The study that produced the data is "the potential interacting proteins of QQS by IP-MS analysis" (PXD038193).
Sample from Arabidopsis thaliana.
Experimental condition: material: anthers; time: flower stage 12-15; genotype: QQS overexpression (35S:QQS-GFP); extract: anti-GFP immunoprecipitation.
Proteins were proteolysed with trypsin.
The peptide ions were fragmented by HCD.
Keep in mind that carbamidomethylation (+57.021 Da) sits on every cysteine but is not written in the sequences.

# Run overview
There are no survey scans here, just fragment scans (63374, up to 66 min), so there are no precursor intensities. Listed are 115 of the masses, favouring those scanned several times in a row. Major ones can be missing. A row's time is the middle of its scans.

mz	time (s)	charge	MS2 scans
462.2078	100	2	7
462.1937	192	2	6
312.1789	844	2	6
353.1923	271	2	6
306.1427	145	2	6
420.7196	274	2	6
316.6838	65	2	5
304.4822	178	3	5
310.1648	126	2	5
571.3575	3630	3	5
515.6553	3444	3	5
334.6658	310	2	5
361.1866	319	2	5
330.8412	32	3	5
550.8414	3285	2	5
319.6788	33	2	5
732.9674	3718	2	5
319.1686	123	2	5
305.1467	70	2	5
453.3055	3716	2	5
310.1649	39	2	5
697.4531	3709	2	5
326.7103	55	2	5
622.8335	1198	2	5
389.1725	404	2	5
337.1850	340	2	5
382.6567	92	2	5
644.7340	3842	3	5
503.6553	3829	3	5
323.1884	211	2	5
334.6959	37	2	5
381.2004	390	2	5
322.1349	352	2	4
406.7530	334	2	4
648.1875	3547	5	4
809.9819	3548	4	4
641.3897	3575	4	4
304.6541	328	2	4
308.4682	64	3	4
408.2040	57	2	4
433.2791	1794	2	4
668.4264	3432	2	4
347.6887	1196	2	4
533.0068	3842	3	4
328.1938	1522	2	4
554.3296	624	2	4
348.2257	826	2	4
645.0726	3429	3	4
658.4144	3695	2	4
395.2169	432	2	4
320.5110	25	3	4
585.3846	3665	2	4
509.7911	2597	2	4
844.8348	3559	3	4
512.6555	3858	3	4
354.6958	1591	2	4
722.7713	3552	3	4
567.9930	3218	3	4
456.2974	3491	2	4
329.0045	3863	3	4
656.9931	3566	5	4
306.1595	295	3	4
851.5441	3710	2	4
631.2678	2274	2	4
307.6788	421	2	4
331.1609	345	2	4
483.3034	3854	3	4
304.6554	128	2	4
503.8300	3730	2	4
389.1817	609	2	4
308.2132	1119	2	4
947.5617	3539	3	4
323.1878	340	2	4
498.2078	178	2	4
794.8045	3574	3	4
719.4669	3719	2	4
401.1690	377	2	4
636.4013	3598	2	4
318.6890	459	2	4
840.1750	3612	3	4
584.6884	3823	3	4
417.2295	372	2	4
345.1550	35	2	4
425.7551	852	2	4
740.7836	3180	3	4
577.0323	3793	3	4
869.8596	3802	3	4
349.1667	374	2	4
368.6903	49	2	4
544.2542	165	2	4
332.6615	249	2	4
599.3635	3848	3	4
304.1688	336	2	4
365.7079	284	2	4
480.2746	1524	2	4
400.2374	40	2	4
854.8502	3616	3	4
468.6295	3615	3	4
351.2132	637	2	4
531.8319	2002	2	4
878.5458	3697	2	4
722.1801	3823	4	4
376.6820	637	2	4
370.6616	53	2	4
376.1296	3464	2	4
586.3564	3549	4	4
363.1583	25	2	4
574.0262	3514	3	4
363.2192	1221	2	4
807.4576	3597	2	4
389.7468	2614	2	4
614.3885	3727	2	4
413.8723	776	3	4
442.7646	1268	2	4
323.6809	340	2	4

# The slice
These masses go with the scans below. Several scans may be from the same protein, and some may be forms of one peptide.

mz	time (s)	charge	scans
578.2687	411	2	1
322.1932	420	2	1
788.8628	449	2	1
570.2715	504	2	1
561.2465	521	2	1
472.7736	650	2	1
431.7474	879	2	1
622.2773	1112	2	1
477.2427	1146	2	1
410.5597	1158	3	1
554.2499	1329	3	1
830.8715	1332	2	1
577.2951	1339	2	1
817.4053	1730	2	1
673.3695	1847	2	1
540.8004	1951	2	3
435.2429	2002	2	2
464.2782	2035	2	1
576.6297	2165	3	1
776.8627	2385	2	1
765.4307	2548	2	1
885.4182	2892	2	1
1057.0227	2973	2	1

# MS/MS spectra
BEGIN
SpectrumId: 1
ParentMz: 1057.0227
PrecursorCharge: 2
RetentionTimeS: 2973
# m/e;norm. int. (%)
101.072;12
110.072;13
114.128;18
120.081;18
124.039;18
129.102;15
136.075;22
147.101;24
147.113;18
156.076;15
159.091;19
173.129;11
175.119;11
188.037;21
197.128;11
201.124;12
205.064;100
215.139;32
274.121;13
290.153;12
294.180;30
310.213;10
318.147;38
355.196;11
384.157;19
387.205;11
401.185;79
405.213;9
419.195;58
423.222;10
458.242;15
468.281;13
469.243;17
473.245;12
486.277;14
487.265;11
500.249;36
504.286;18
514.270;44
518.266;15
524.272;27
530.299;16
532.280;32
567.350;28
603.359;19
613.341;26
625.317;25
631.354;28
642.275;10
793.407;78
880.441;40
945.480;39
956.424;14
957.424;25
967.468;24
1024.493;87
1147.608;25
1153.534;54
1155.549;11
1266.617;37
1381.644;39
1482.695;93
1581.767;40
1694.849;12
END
Assigned peaks:
mz,ion
147.113,y1 +K
294.180,y2 +F
423.222,y3 +E
524.272,y4 +T
625.317,y5 +T
793.407,y7 +PA
880.441,y8 +S
967.468,y9 +S
1024.493,y10 +G
1153.534,y11 +E
1266.617,y12 +L
1381.644,y13 +D
1482.695,y14 +T
1581.767,y15 +V
1694.849,y16 +L
205.064,b2 +GM(+15.99)
318.147,b3 +I
419.195,b4 +T
532.280,b5 +L
631.354,b6 +V
129.102,y1-H2O
405.213,y3-H2O
355.196,b4-CH4SO
401.185,b4-H2O
468.281,b5-CH4SO
514.270,b5-H2O
567.350,b6-CH4SO
613.341,b6-H2O
290.153,a3
504.286,a5
173.129,int VT-CO
197.128,int IT-H2O
201.124,int VT
215.139,int IT
120.081,imm F
Match: GM(+15.99)ITLVTDLEGSSPATTEFK
Assignment confidence: confident, 99%
Protein: DUF1216 domain-containing protein (At3g28830, A0A654FDI8)

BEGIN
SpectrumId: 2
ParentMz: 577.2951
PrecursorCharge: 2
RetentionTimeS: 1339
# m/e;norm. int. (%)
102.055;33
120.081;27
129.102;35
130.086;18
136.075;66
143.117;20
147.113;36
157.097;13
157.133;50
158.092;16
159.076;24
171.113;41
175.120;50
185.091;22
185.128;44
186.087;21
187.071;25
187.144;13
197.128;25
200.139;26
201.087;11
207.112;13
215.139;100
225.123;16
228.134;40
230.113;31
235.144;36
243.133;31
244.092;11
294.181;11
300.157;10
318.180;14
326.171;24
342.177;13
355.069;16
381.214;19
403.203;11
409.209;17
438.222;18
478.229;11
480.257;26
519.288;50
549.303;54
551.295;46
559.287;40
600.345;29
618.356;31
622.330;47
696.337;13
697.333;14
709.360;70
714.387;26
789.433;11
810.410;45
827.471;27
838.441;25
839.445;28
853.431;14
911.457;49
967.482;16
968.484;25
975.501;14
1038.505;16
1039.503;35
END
Assigned peaks:
mz,ion
175.120,y1 +R
480.257,y4 +SFA
551.295,y5 +A
622.330,y6 +A
709.360,y7 +S
810.410,y8 +T
911.457,y9 +T
243.133,b2 +EL
158.092,y1-NH3
225.123,b2-H2O
326.171,b3-H2O
102.055,a1
215.139,a2
230.113,int SAA
120.081,imm F
Match: ELTTSAASFAR
Assignment confidence: confident, 99%
Protein: Zinc finger (C3HC4-type RING finger) family protein (IAP1, F4ICB5)
Likely also present: LAEGYVGSSLR (2+), giving b2 185.128, y5 519.288, y6 618.356, y8 838.441, y9 967.482

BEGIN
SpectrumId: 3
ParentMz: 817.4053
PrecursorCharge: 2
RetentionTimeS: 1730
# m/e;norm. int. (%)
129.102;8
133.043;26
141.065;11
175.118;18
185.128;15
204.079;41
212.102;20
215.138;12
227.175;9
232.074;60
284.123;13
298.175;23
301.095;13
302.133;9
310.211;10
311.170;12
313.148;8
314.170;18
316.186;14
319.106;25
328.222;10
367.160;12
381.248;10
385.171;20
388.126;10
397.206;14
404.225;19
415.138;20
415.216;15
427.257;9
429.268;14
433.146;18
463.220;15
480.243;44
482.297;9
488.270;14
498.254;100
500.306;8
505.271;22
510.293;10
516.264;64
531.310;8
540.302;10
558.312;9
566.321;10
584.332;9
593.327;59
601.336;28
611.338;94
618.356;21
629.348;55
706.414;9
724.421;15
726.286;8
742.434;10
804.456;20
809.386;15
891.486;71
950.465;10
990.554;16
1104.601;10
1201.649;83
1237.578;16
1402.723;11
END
Assigned peaks:
mz,ion
175.118,y1 +R
404.225,y4 +GAT
505.271,y5 +T
618.356,y6 +I
804.456,y8 +SV
891.486,y9 +S
990.554,y10 +V
1104.601,y11 +N
1201.649,y12 +P
1402.723,y14 +SN
232.074,b2 +CA
319.106,b3 +S
433.146,b4 +N
301.095,b3-H2O
415.138,b4-H2O
726.286,b7-NH3
133.043,a1
204.079,a2
311.170,int PNV
Match: CASNPNVSSVITGATR
Assignment confidence: confident, 99%
Protein: Probable voltage-gated potassium channel subunit beta (KAB1, O23016)

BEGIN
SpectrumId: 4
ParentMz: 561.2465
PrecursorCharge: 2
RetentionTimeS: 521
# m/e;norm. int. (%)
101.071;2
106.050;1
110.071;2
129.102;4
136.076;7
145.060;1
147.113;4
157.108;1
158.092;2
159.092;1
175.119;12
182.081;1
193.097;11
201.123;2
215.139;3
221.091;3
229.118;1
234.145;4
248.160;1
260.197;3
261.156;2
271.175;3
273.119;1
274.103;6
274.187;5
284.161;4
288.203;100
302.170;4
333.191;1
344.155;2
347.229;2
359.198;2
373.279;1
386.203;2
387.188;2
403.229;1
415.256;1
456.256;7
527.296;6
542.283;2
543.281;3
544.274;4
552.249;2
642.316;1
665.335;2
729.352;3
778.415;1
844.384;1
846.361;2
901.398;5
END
Assigned peaks:
mz,ion
175.119,y1 +R
359.198,y3 +PS
456.256,y4 +P
527.296,y5 +A
642.316,y6 +D
729.352,y7 +S
844.384,y8 +D
901.398,y9 +G
221.091,b2 +GY
157.108,y1-H2O
158.092,y1-NH3
193.097,a2
552.249,precursor-H2O^2+
274.103,int SDA
136.076,imm Y
Match: GYGDSDAPPSR
Assignment confidence: confident, 99%
Protein: soluble epoxide hydrolase (At4g02340, A0A178V3C7)

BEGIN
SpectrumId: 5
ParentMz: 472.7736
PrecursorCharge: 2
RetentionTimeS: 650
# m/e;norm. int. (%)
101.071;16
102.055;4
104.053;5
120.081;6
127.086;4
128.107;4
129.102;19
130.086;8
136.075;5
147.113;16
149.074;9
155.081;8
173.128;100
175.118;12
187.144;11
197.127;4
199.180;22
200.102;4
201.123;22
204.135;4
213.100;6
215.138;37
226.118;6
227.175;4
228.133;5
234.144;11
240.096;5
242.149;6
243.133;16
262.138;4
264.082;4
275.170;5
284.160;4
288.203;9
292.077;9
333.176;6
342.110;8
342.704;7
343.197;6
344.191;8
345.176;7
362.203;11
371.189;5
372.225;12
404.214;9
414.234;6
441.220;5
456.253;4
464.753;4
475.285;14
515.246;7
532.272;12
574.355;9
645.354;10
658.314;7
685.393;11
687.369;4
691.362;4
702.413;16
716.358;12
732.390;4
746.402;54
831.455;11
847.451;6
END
Assigned peaks:
mz,ion
147.113,y1 +K
234.144,y2 +S
362.203,y3 +Q
475.285,y4 +I
574.355,y5 +V
702.413,y6 +Q
831.455,y7 +E
243.133,b2 +IE
371.189,b3 +Q
129.102,y1-H2O
130.086,y1-NH3
344.191,y3-H2O
345.176,y3-NH3
685.393,y6-NH3
342.704,y6-H2O^2+
215.138,a2
343.197,a3
101.071,imm Q
102.055,imm E
Match: IEQVIQSK
Assignment confidence: confident, 99%
Protein: Probable voltage-gated potassium channel subunit beta (KAB1, O23016)

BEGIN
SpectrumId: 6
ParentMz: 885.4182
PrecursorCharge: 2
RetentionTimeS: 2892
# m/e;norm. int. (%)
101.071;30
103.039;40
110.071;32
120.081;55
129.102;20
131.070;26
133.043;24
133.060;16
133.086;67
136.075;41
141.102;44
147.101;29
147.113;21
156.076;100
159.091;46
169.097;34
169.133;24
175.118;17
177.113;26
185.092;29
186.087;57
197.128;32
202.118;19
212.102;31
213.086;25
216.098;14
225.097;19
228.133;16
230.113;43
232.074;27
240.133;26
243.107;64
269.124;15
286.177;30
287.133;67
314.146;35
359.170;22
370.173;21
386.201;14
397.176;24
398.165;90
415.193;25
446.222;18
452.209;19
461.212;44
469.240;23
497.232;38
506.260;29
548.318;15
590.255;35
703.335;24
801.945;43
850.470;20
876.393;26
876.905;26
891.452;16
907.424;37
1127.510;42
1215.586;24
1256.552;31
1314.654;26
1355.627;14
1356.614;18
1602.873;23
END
Assigned peaks:
mz,ion
156.076,y1 +H
243.107,y2 +S
314.146,y3 +A
461.212,y4 +F
590.255,y5 +E
703.335,y6 +I
907.424,y8 +GF
1127.510,y10 +GY
1256.552,y11 +E
1355.627,y12 +V
230.113,b2 +QT
287.133,b3 +G
415.193,b4 +Q
225.097,y2-H2O
212.102,b2-H2O
213.086,b2-NH3
269.124,b3-H2O
397.176,b4-H2O
398.165,b4-NH3
497.232,b5-NH3
101.071,a1
202.118,a2
876.393,precursor-H2O^2+
186.087,int GQ
228.133,int QV
386.201,int TGQV
110.071,imm H
120.081,imm F
136.075,imm Y
Match: QTGQVEGYGFIEFASH
Assignment confidence: probable, 90%
Protein: Polyadenylate-binding protein RBP45B (RBP45B, Q9SAB3)

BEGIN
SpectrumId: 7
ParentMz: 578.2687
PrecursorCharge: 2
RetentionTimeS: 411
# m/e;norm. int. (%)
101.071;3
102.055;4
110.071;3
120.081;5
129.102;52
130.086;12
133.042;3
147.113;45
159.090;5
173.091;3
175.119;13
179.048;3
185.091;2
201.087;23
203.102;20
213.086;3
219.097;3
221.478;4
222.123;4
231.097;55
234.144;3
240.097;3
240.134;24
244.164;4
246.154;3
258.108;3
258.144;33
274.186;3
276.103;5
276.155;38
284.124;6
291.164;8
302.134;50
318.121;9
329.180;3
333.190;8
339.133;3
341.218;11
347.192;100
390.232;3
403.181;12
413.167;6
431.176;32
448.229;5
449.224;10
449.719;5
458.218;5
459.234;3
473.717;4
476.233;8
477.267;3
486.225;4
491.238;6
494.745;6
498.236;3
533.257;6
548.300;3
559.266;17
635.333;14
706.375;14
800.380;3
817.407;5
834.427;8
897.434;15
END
Assigned peaks:
mz,ion
147.113,y1 +K
234.144,y2 +S
291.164,y3 +G
390.232,y4 +V
477.267,y5 +S
548.300,y6 +A
635.333,y7 +S
706.375,y8 +A
834.427,y9 +Q
491.238,y10^2+ +M(+15.99)
129.102,y1-H2O
130.086,y1-NH3
817.407,y9-NH3
459.234,y10-CH4SO^2+
258.108,b3-CH4SO
101.071,imm Q
Match: SSM(+15.99)QASASVGSK
Assignment confidence: confident, 99%
Protein: DUF1216 domain-containing protein (At3g28830, A0A654FDI8)

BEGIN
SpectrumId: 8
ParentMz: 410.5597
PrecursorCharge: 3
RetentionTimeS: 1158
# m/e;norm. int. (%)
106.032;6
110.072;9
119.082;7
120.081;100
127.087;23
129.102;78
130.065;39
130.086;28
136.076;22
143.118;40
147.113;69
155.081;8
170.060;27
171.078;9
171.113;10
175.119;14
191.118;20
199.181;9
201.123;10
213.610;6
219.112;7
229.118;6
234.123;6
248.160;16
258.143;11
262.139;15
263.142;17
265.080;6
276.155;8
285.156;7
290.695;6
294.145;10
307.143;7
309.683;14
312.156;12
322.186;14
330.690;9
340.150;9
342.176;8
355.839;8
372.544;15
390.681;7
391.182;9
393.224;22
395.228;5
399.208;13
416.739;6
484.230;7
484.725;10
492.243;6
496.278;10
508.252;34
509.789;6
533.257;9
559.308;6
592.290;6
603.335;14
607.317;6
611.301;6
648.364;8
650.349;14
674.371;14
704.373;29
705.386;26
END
Assigned peaks:
mz,ion
175.119,y1 +R
322.186,y2 +F
393.224,y3 +A
508.252,y4 +D
607.317,y5 +V
704.373,y6 +P
416.739,y7^2+ +K
509.789,y9^2+ +SV
372.544,y10^3+ +P
705.386,b7-NH3
312.156,int PVD
120.081,imm F
Match: NPSVKPVDAFR
Assignment confidence: confident, 99%
Protein: soluble epoxide hydrolase (At4g02340, A0A178V3C7)

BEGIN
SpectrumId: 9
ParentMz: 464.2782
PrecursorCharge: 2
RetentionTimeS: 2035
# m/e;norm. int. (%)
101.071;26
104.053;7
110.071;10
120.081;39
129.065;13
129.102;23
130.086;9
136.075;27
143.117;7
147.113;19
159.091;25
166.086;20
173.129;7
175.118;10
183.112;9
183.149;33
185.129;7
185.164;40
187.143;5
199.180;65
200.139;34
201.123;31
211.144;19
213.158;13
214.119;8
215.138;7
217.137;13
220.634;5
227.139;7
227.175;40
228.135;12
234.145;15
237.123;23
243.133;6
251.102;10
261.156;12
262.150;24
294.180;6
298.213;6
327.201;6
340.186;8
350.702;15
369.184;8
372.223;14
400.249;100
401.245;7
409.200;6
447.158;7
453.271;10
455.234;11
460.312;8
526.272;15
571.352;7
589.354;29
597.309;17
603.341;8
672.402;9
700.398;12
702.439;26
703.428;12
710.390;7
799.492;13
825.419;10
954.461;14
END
Assigned peaks:
mz,ion
147.113,y1 +K
234.145,y2 +S
460.312,y4 +LL
589.354,y5 +E
702.439,y6 +L
799.492,y7 +P
400.249,y7^2+
129.065,b2 +GA
129.102,y1-H2O
130.086,y1-NH3
101.071,a2
340.186,int PLE
453.271,int PLEL
Match: GAPLELLSK
Assignment confidence: confident, 99%
Protein: Histidine--tRNA ligase, cytoplasmic (At3g02760, F4IYF8)
Likely also present: IVNLEDLAAGHNK (3+), giving b2 213.158, y2 261.156, b3 327.201, y4 455.234, y5 526.272, y6 597.309, y7 710.390, y8 825.419, y9 954.461

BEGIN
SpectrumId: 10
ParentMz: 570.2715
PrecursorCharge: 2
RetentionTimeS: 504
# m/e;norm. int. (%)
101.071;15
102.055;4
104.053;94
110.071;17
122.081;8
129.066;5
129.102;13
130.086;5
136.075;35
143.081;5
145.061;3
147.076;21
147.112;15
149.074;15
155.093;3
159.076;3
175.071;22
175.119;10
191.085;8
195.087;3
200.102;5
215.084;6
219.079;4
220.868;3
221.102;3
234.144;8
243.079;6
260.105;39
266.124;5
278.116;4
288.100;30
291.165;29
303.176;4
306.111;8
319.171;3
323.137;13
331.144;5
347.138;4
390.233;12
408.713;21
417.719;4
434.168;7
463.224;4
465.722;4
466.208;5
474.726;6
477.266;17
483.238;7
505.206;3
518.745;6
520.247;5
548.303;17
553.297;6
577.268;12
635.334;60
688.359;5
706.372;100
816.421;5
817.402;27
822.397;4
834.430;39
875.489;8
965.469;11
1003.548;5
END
Compared with scan 7, this peptide measures about 15.99 Da lighter. Shared peaks include scan 7's y2, y3, y4, y5, y6, y7, y8 and y9. Shifted by that mass, divided by the ion's charge: that scan's y10^2+ to 483.238.
Assigned peaks:
mz,ion
147.112,y1 +K
234.144,y2 +S
291.165,y3 +G
390.233,y4 +V
477.266,y5 +S
548.303,y6 +A
635.334,y7 +S
706.372,y8 +A
834.430,y9 +Q
417.719,y9^2+
965.469,y10 +M
483.238,y10^2+
175.071,b2 +SS
306.111,b3 +M
434.168,b4 +Q
505.206,b5 +A
129.102,y1-H2O
130.086,y1-NH3
688.359,y8-H2O
816.421,y9-H2O
817.402,y9-NH3
408.713,y9-H2O^2+
474.726,y10-NH3^2+
288.100,b3-H2O
147.076,a2
278.116,a3
145.061,int GS
159.076,int AS
191.085,int SM-CO
200.102,int QA
219.079,int SM
260.105,int MQ
331.144,int MQA
347.138,int SMQ
101.071,imm Q
104.053,imm M
Match: SSMQASASVGSK
Assignment confidence: confident, 99%
Protein: DUF1216 domain-containing protein (At3g28830, A0A654FDI8)

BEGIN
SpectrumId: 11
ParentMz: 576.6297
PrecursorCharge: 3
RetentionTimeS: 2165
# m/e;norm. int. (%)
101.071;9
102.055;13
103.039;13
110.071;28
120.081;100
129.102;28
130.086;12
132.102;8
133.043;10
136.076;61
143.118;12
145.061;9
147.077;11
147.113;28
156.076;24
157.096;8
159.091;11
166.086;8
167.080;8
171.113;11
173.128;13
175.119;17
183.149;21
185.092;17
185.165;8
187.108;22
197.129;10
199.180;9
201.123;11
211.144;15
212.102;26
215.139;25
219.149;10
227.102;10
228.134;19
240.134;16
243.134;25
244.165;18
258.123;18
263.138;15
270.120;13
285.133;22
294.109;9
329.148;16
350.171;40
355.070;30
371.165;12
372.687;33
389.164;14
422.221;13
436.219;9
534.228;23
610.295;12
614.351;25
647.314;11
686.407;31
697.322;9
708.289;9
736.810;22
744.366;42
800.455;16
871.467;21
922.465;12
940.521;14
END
Assigned peaks:
mz,ion
156.076,y1 +H
270.120,y2 +N
371.165,y3 +T
534.228,y4 +Y
647.314,y5 +L
744.366,y6 +P
372.687,y6^2+
436.219,b7^2+
102.055,imm E
110.071,imm H
120.081,imm F
136.076,imm Y
Match: HKVETEFLPLYTNH
Assignment confidence: confident, 98%
Protein: Probable voltage-gated potassium channel subunit beta (KAB1, O23016)

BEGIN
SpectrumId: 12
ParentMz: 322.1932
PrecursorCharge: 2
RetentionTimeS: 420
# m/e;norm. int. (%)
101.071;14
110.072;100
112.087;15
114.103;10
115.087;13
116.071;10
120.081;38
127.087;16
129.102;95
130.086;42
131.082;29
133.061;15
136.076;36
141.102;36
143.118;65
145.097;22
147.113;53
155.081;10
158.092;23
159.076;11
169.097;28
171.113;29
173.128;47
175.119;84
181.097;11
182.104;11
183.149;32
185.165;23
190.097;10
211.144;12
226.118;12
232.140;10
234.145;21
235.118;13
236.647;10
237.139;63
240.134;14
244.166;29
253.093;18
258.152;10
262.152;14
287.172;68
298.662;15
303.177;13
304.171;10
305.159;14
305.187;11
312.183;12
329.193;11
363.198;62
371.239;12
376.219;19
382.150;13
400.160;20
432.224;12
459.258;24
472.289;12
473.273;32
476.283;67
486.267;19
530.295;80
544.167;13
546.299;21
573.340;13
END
Assigned peaks:
mz,ion
147.113,y1 +K
234.145,y2 +S
376.219,y4 +AA
473.273,y5 +P
237.139,y5^2+
530.295,y6 +G
171.113,b2 +IG
129.102,y1-H2O
130.086,y1-NH3
287.172,y3-H2O
143.118,a2
226.118,int GPA
240.134,int PAA
Match: IGPAASK
Assignment confidence: probable, 95%
Protein: Polyadenylate-binding protein RBP45B (RBP45B, Q9SAB3)

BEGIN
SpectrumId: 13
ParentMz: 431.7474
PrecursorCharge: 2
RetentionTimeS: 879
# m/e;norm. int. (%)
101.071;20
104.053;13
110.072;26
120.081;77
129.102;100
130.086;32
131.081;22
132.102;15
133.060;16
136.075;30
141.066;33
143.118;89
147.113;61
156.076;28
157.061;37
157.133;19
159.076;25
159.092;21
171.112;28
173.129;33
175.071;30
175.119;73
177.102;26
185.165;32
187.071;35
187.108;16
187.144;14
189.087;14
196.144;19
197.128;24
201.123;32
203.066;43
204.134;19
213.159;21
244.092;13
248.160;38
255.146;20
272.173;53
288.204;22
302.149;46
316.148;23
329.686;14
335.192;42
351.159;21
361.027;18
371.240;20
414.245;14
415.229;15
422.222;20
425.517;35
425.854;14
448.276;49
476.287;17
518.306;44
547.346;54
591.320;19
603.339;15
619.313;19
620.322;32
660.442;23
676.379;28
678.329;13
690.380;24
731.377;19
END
Assigned peaks:
mz,ion
147.113,y1 +K
248.160,y2 +T
335.192,y3 +S
448.276,y4 +I
547.346,y5 +V
203.066,b2 +SD
316.148,b3 +I
129.102,y1-H2O
130.086,y1-NH3
175.071,a2
Match: SDIVISTK
Assignment confidence: confident, 99%
Protein: Probable voltage-gated potassium channel subunit beta (KAB1, O23016)

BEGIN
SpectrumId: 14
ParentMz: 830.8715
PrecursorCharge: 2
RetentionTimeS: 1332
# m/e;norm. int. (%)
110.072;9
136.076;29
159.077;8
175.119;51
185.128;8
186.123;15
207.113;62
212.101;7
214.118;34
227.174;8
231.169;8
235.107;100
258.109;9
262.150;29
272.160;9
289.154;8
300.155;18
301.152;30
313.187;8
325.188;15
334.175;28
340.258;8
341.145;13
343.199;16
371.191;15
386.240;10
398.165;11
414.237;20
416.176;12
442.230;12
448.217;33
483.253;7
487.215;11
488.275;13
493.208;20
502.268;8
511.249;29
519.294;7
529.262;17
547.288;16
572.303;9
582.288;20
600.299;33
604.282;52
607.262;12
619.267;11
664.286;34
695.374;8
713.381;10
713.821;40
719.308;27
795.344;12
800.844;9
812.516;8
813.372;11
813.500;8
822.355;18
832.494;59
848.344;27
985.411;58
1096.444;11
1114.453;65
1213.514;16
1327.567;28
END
Assigned peaks:
mz,ion
175.119,y1 +R
604.282,y5
719.308,y6 +D
848.344,y7 +E
985.411,y8 +H
493.208,y8^2+
1114.453,y9 +E
1213.514,y10 +V
607.262,y10^2+
1327.567,y11 +N
664.286,y11^2+
713.821,y12^2+ +V
795.344,y13^2+ +Y
235.107,b2 +AY
334.175,b3 +V
448.217,b4 +N
547.288,b5 +V
1096.444,y9-H2O
207.113,a2
519.294,a5
822.355,precursor-NH3^2+
186.123,int VN-CO
214.118,int VN
313.187,int VNV
442.230,int VNVE
110.072,imm H
136.076,imm Y
Match: AYVNVEHEDGGWER
Assignment confidence: confident, 99%
Protein: DNA/RNA-binding protein Alba-like domain-containing protein (AN1_LOCUS6637, A0A654EPD5)

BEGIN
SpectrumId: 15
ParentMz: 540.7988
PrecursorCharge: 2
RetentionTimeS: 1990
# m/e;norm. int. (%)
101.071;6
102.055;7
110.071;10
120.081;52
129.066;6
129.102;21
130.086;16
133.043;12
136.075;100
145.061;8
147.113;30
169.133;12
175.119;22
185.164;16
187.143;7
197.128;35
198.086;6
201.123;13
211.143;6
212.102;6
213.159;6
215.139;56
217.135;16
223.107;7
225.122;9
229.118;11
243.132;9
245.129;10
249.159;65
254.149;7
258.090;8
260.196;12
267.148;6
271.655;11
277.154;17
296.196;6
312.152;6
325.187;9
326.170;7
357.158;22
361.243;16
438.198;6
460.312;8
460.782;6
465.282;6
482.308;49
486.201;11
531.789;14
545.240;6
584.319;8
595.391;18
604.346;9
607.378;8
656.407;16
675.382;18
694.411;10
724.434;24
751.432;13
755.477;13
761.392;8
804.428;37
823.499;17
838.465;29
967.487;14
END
Assigned peaks:
mz,ion
147.113,y1 +K
260.196,y2 +L
361.243,y3 +T
460.312,y4 +V
607.378,y5 +F
694.411,y6 +S
751.432,y7 +G
838.465,y8 +S
243.132,b2 +EL
129.102,y1-H2O
130.086,y1-NH3
225.122,b2-H2O
312.152,b3-H2O
102.055,a1
215.139,a2
531.789,precursor-H2O^2+
120.081,imm F
Match: ELSGSFVTLK
Assignment confidence: confident, 99%
Protein: Histidine--tRNA ligase, cytoplasmic (At3g02760, F4IYF8)

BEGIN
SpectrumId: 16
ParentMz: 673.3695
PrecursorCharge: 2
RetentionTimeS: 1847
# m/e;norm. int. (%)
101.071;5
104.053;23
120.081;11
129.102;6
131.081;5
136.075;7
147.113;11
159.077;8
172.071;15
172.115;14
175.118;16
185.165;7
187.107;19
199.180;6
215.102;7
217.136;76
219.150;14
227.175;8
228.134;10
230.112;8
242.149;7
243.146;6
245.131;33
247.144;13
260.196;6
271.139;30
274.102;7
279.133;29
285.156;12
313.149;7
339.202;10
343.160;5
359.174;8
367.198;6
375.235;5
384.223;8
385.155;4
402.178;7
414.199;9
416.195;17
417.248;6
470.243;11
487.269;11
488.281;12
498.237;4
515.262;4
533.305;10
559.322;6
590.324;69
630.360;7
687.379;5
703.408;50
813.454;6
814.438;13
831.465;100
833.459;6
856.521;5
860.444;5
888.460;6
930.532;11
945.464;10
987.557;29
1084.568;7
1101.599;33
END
Assigned peaks:
mz,ion
175.118,y1 +R
375.235,y3 +TV
533.305,y5 +GT
590.324,y6 +G
703.408,y7 +L
831.465,y8 +Q
930.532,y9 +V
987.557,y10 +G
1101.599,y11 +N
245.131,b2 +ML
359.174,b3 +N
416.195,b4 +G
515.262,b5 +V
813.454,y8-H2O
814.438,y8-NH3
1084.568,y11-NH3
498.237,b5-NH3
217.136,a2
487.269,a5
131.081,int GT-CO
159.077,int GT
172.071,int NG
228.134,int LN
242.149,int QL
271.139,int NGV
285.156,int LNG
384.223,int LNGV
101.071,imm Q
104.053,imm M
Match: MLNGVQLGGTTVR
Assignment confidence: confident, 99%
Protein: Polyadenylate-binding protein RBP45B (RBP45B, Q9SAB3)

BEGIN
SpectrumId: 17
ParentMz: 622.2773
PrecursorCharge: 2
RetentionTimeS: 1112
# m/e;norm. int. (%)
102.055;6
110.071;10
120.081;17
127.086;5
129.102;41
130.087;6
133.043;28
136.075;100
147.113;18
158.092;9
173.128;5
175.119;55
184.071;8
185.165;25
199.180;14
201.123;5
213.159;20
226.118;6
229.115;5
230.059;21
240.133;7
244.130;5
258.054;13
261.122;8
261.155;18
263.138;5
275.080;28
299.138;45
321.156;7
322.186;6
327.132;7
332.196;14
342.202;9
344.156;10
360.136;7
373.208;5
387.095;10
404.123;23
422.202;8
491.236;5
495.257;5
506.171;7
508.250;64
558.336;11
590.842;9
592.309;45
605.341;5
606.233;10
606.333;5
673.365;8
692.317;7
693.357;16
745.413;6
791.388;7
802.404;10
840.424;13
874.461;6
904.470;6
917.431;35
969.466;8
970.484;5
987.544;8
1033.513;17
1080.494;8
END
Assigned peaks:
mz,ion
147.113,y1 +K
261.155,y2 +N
332.196,y3 +A
495.257,y4 +Y
592.309,y5 +P
693.357,y6 +T
840.424,y7 +F
969.466,y8 +E
275.080,b2 +CN
404.123,b3 +E
129.102,y1-H2O
130.087,y1-NH3
244.130,y2-NH3
258.054,b2-NH3
387.095,b3-NH3
133.043,a1
102.055,imm E
120.081,imm F
136.075,imm Y
Match: CNEFTPYANK
Assignment confidence: confident, 99%
Protein: DUF1216 domain-containing protein (At3g28830, A0A654FDI8)

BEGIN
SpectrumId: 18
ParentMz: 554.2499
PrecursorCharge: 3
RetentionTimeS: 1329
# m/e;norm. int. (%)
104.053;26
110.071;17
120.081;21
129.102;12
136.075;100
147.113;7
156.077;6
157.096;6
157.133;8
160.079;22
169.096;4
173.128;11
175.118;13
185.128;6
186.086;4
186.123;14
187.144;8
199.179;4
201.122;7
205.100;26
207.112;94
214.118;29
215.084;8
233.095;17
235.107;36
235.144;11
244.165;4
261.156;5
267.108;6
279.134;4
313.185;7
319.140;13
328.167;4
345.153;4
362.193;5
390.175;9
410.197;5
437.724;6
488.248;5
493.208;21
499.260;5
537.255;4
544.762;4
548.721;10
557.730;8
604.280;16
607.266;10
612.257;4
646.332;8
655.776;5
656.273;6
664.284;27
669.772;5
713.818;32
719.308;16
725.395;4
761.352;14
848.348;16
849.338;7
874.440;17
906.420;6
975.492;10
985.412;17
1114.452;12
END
The same neutral mass as scan 14, in a different charge state and at about the same time. The peaks in common include scan 14's y6, y7, y8, y8^2+, y9, y10^2+, y11^2+ and y12^2+.
Assigned peaks:
mz,ion
175.118,y1 +R
604.280,y5
719.308,y6 +D
848.348,y7 +E
985.412,y8 +H
493.208,y8^2+
1114.452,y9 +E
557.730,y9^2+
607.266,y10^2+ +V
664.284,y11^2+ +N
713.818,y12^2+ +V
235.107,b2 +AY
548.721,y9-H2O^2+
655.776,y11-NH3^2+
207.112,a2
186.123,int VN-CO
214.118,int VN
267.108,int EH
313.185,int VNV
110.071,imm H
136.075,imm Y
656.273,y11-NH3^2+ M+1
Match: AYVNVEHEDGGWER
Assignment confidence: confident, 99%
Protein: DNA/RNA-binding protein Alba-like domain-containing protein (AN1_LOCUS6637, A0A654EPD5)

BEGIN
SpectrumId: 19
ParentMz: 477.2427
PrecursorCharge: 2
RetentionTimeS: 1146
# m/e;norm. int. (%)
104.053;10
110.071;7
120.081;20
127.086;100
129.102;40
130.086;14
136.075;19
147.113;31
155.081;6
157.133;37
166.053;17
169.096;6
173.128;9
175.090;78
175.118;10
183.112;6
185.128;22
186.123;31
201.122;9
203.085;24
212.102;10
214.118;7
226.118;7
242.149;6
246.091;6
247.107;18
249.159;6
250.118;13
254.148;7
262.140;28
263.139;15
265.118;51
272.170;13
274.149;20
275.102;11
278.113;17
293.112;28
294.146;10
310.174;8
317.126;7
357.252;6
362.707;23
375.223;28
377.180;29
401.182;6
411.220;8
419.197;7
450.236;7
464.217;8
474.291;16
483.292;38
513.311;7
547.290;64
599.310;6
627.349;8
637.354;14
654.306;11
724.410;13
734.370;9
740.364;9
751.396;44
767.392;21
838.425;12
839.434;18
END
Assigned peaks:
mz,ion
147.113,y1 +K
262.140,y2 +D
375.223,y3 +I
474.291,y4 +V
637.354,y5 +Y
751.396,y6 +N
203.085,b2 +AM
317.126,b3 +N
129.102,y1-H2O
130.086,y1-NH3
310.174,y5-H2O^2+
734.370,y6-NH3
175.090,a2
377.180,int NYV
104.053,imm M
136.075,imm Y
Match: AMNYVIDK
Assignment confidence: confident, 99%
Protein: Probable voltage-gated potassium channel subunit beta (KAB1, O23016)

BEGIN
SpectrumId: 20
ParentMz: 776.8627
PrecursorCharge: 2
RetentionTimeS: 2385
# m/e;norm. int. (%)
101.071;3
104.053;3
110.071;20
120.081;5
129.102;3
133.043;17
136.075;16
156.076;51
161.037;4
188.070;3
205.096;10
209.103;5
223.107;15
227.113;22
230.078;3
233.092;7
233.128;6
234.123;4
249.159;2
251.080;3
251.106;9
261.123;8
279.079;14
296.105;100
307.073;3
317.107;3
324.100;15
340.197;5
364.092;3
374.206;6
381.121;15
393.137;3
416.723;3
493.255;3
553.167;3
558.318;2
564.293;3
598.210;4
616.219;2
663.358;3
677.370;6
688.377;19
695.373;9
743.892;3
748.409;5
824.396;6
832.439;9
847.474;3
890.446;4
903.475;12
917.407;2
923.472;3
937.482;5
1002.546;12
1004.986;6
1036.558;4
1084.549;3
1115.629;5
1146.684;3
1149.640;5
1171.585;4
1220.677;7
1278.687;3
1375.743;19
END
Assigned peaks:
mz,ion
493.255,y5
824.396,y8 +ETT
937.482,y9 +I
1084.549,y10 +F
1171.585,y11 +S
251.106,b2 +SY
129.102,y1-H2O
233.092,b2-H2O
223.107,a2
104.053,imm M
120.081,imm F
136.075,imm Y
Match: SYMSFIETTSASTK
Assignment confidence: probable, 90%
Protein: DUF1216 domain-containing protein (At3g28830, A0A654FDI8)

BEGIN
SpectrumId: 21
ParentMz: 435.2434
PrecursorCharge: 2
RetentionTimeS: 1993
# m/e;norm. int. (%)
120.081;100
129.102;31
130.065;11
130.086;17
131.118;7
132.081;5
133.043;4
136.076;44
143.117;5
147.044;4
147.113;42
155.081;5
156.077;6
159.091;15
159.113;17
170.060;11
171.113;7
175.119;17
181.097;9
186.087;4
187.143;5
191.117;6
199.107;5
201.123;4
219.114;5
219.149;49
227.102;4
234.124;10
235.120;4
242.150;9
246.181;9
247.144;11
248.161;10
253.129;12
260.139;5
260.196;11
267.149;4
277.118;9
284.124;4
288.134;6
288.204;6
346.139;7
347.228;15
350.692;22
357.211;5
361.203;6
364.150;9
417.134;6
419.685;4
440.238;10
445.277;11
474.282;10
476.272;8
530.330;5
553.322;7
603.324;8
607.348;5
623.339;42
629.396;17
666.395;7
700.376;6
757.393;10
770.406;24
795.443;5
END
Assigned peaks:
mz,ion
147.113,y1 +K
260.196,y2 +L
347.228,y3 +S
476.272,y4 +E
623.339,y5 +F
770.406,y6 +F
247.144,b2 +VF
129.102,y1-H2O
130.086,y1-NH3
219.149,a2
346.139,int FES-H2O
364.150,int FES
120.081,imm F
Match: VFFESLK
Assignment confidence: confident, 99%
Protein: DUF1216 domain-containing protein (At3g28830, A0A654FDI8)

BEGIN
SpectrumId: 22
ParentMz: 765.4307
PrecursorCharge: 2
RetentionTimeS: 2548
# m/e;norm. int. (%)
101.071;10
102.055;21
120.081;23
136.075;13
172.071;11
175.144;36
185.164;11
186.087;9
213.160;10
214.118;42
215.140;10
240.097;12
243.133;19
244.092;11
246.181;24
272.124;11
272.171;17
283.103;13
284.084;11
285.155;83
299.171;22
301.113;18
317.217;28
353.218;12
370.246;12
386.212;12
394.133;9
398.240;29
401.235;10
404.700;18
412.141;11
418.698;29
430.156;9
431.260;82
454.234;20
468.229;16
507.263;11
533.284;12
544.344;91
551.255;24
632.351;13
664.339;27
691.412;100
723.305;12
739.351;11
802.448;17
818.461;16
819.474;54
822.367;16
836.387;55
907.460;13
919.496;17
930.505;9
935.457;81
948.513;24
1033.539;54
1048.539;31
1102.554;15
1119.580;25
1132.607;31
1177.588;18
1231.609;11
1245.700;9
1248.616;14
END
Assigned peaks:
mz,ion
272.171,y2 +PR
386.212,y3 +N
533.284,y4 +F
632.351,y5 +V
919.496,y8 +TSV
1033.539,y9 +N
1132.607,y10 +V
1245.700,y11 +L
214.118,b2 +VN
285.155,b3 +A
398.240,b4 +L
370.246,a4
299.171,int NAL
120.081,imm F
Match: VNALVNTSVVFNPR
Assignment confidence: probable, 90%
Protein: soluble epoxide hydrolase (At4g02340, A0A178V3C7)

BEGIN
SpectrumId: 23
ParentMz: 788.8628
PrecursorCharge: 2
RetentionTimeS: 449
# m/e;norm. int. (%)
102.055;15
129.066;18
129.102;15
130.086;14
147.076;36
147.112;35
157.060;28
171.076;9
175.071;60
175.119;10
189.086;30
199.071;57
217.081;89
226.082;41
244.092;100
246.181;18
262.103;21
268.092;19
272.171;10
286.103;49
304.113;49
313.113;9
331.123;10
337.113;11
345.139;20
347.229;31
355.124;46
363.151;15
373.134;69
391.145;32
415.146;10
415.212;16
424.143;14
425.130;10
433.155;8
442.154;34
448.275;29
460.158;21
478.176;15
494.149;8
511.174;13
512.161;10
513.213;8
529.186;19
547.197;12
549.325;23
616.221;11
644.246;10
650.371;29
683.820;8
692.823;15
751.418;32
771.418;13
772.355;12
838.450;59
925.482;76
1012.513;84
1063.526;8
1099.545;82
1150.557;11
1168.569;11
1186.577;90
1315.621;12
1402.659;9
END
Assigned peaks:
mz,ion
147.112,y1 +K
246.181,y2 +V
347.229,y3 +T
448.275,y4 +T
549.325,y5 +T
650.371,y6 +T
751.418,y7 +T
838.450,y8 +S
925.482,y9 +S
1012.513,y10 +S
1099.545,y11 +S
1186.577,y12 +S
1315.621,y13 +E
1402.659,y14 +S
175.071,b2 +SS
262.103,b3 +S
391.145,b4 +E
478.176,b5 +S
129.102,y1-H2O
130.086,y1-NH3
1168.569,y12-H2O
692.823,y14-H2O^2+
157.060,b2-H2O
244.092,b3-H2O
373.134,b4-H2O
547.197,b6-H2O
147.076,a2
363.151,a4
171.076,int ST-H2O
189.086,int ST
199.071,int SE-H2O
217.081,int SE
286.103,int SSE-H2O
304.113,int SSE
102.055,imm E
Match: SSSESSSSSTTTTTVK
Assignment confidence: confident, 99%
Protein: DUF1216 domain-containing protein (At3g28830, A0A654FDI8)

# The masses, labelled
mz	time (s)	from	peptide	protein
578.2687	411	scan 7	SSM(+15.99)QASASVGSK	DUF1216 domain-containing protein (A0A654FDI8)
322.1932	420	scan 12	IGPAASK	RBP45B
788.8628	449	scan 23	SSSESSSSSTTTTTVK	DUF1216 domain-containing protein (A0A654FDI8)
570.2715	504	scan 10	SSMQASASVGSK	DUF1216 domain-containing protein (A0A654FDI8)
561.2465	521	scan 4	GYGDSDAPPSR	soluble epoxide hydrolase (A0A178V3C7)
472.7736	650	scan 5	IEQVIQSK	KAB1
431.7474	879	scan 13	SDIVISTK	KAB1
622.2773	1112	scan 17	CNEFTPYANK	DUF1216 domain-containing protein (A0A654FDI8)
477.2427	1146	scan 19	AMNYVIDK	KAB1
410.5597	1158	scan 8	NPSVKPVDAFR	soluble epoxide hydrolase (A0A178V3C7)
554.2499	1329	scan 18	AYVNVEHEDGGWER	DNA/RNA-binding protein Alba-like domain-containing protein (A0A654EPD5)
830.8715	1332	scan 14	AYVNVEHEDGGWER	DNA/RNA-binding protein Alba-like domain-containing protein (A0A654EPD5)
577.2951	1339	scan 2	ELTTSAASFAR	IAP1
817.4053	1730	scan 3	CASNPNVSSVITGATR	KAB1
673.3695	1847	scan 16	MLNGVQLGGTTVR	RBP45B
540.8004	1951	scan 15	ELSGSFVTLK	At3g02760
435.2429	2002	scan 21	VFFESLK	DUF1216 domain-containing protein (A0A654FDI8)
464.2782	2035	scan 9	GAPLELLSK	At3g02760
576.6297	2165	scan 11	HKVETEFLPLYTNH	KAB1
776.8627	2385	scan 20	SYMSFIETTSASTK	DUF1216 domain-containing protein (A0A654FDI8)
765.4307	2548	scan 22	VNALVNTSVVFNPR	soluble epoxide hydrolase (A0A178V3C7)
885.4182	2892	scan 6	QTGQVEGYGFIEFASH	RBP45B
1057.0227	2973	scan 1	GM(+15.99)ITLVTDLEGSSPATTEFK	DUF1216 domain-containing protein (A0A654FDI8)

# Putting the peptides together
- Scans 1, 7, 10, 17, 20, 21 and 23: 6 peptides of DUF1216 domain-containing protein (At3g28830, A0A654FDI8). These scans cover residues 40-69, 77-90, 355-370 and 399-417 of its 539 residues.
- Scans 3, 5, 11, 13 and 19: 5 peptides of Probable voltage-gated potassium channel subunit beta (KAB1, O23016). These scans cover residues 75-82, 136-143, 187-200, 273-288 and 313-320 of its 328 residues.
- Scans 4, 8 and 22: 3 peptides of soluble epoxide hydrolase (At4g02340, A0A178V3C7). These scans cover residues 61-71 and 118-142 of its 324 residues.
- Scans 6, 12 and 16: 3 peptides of Polyadenylate-binding protein RBP45B (RBP45B, Q9SAB3). These scans cover residues 98-113, 229-235 and 315-327 of its 405 residues.
- Scans 9 and 15: 2 peptides of Histidine--tRNA ligase, cytoplasmic (At3g02760, F4IYF8). These scans cover residues 663-671 and 847-856 of its 883 residues.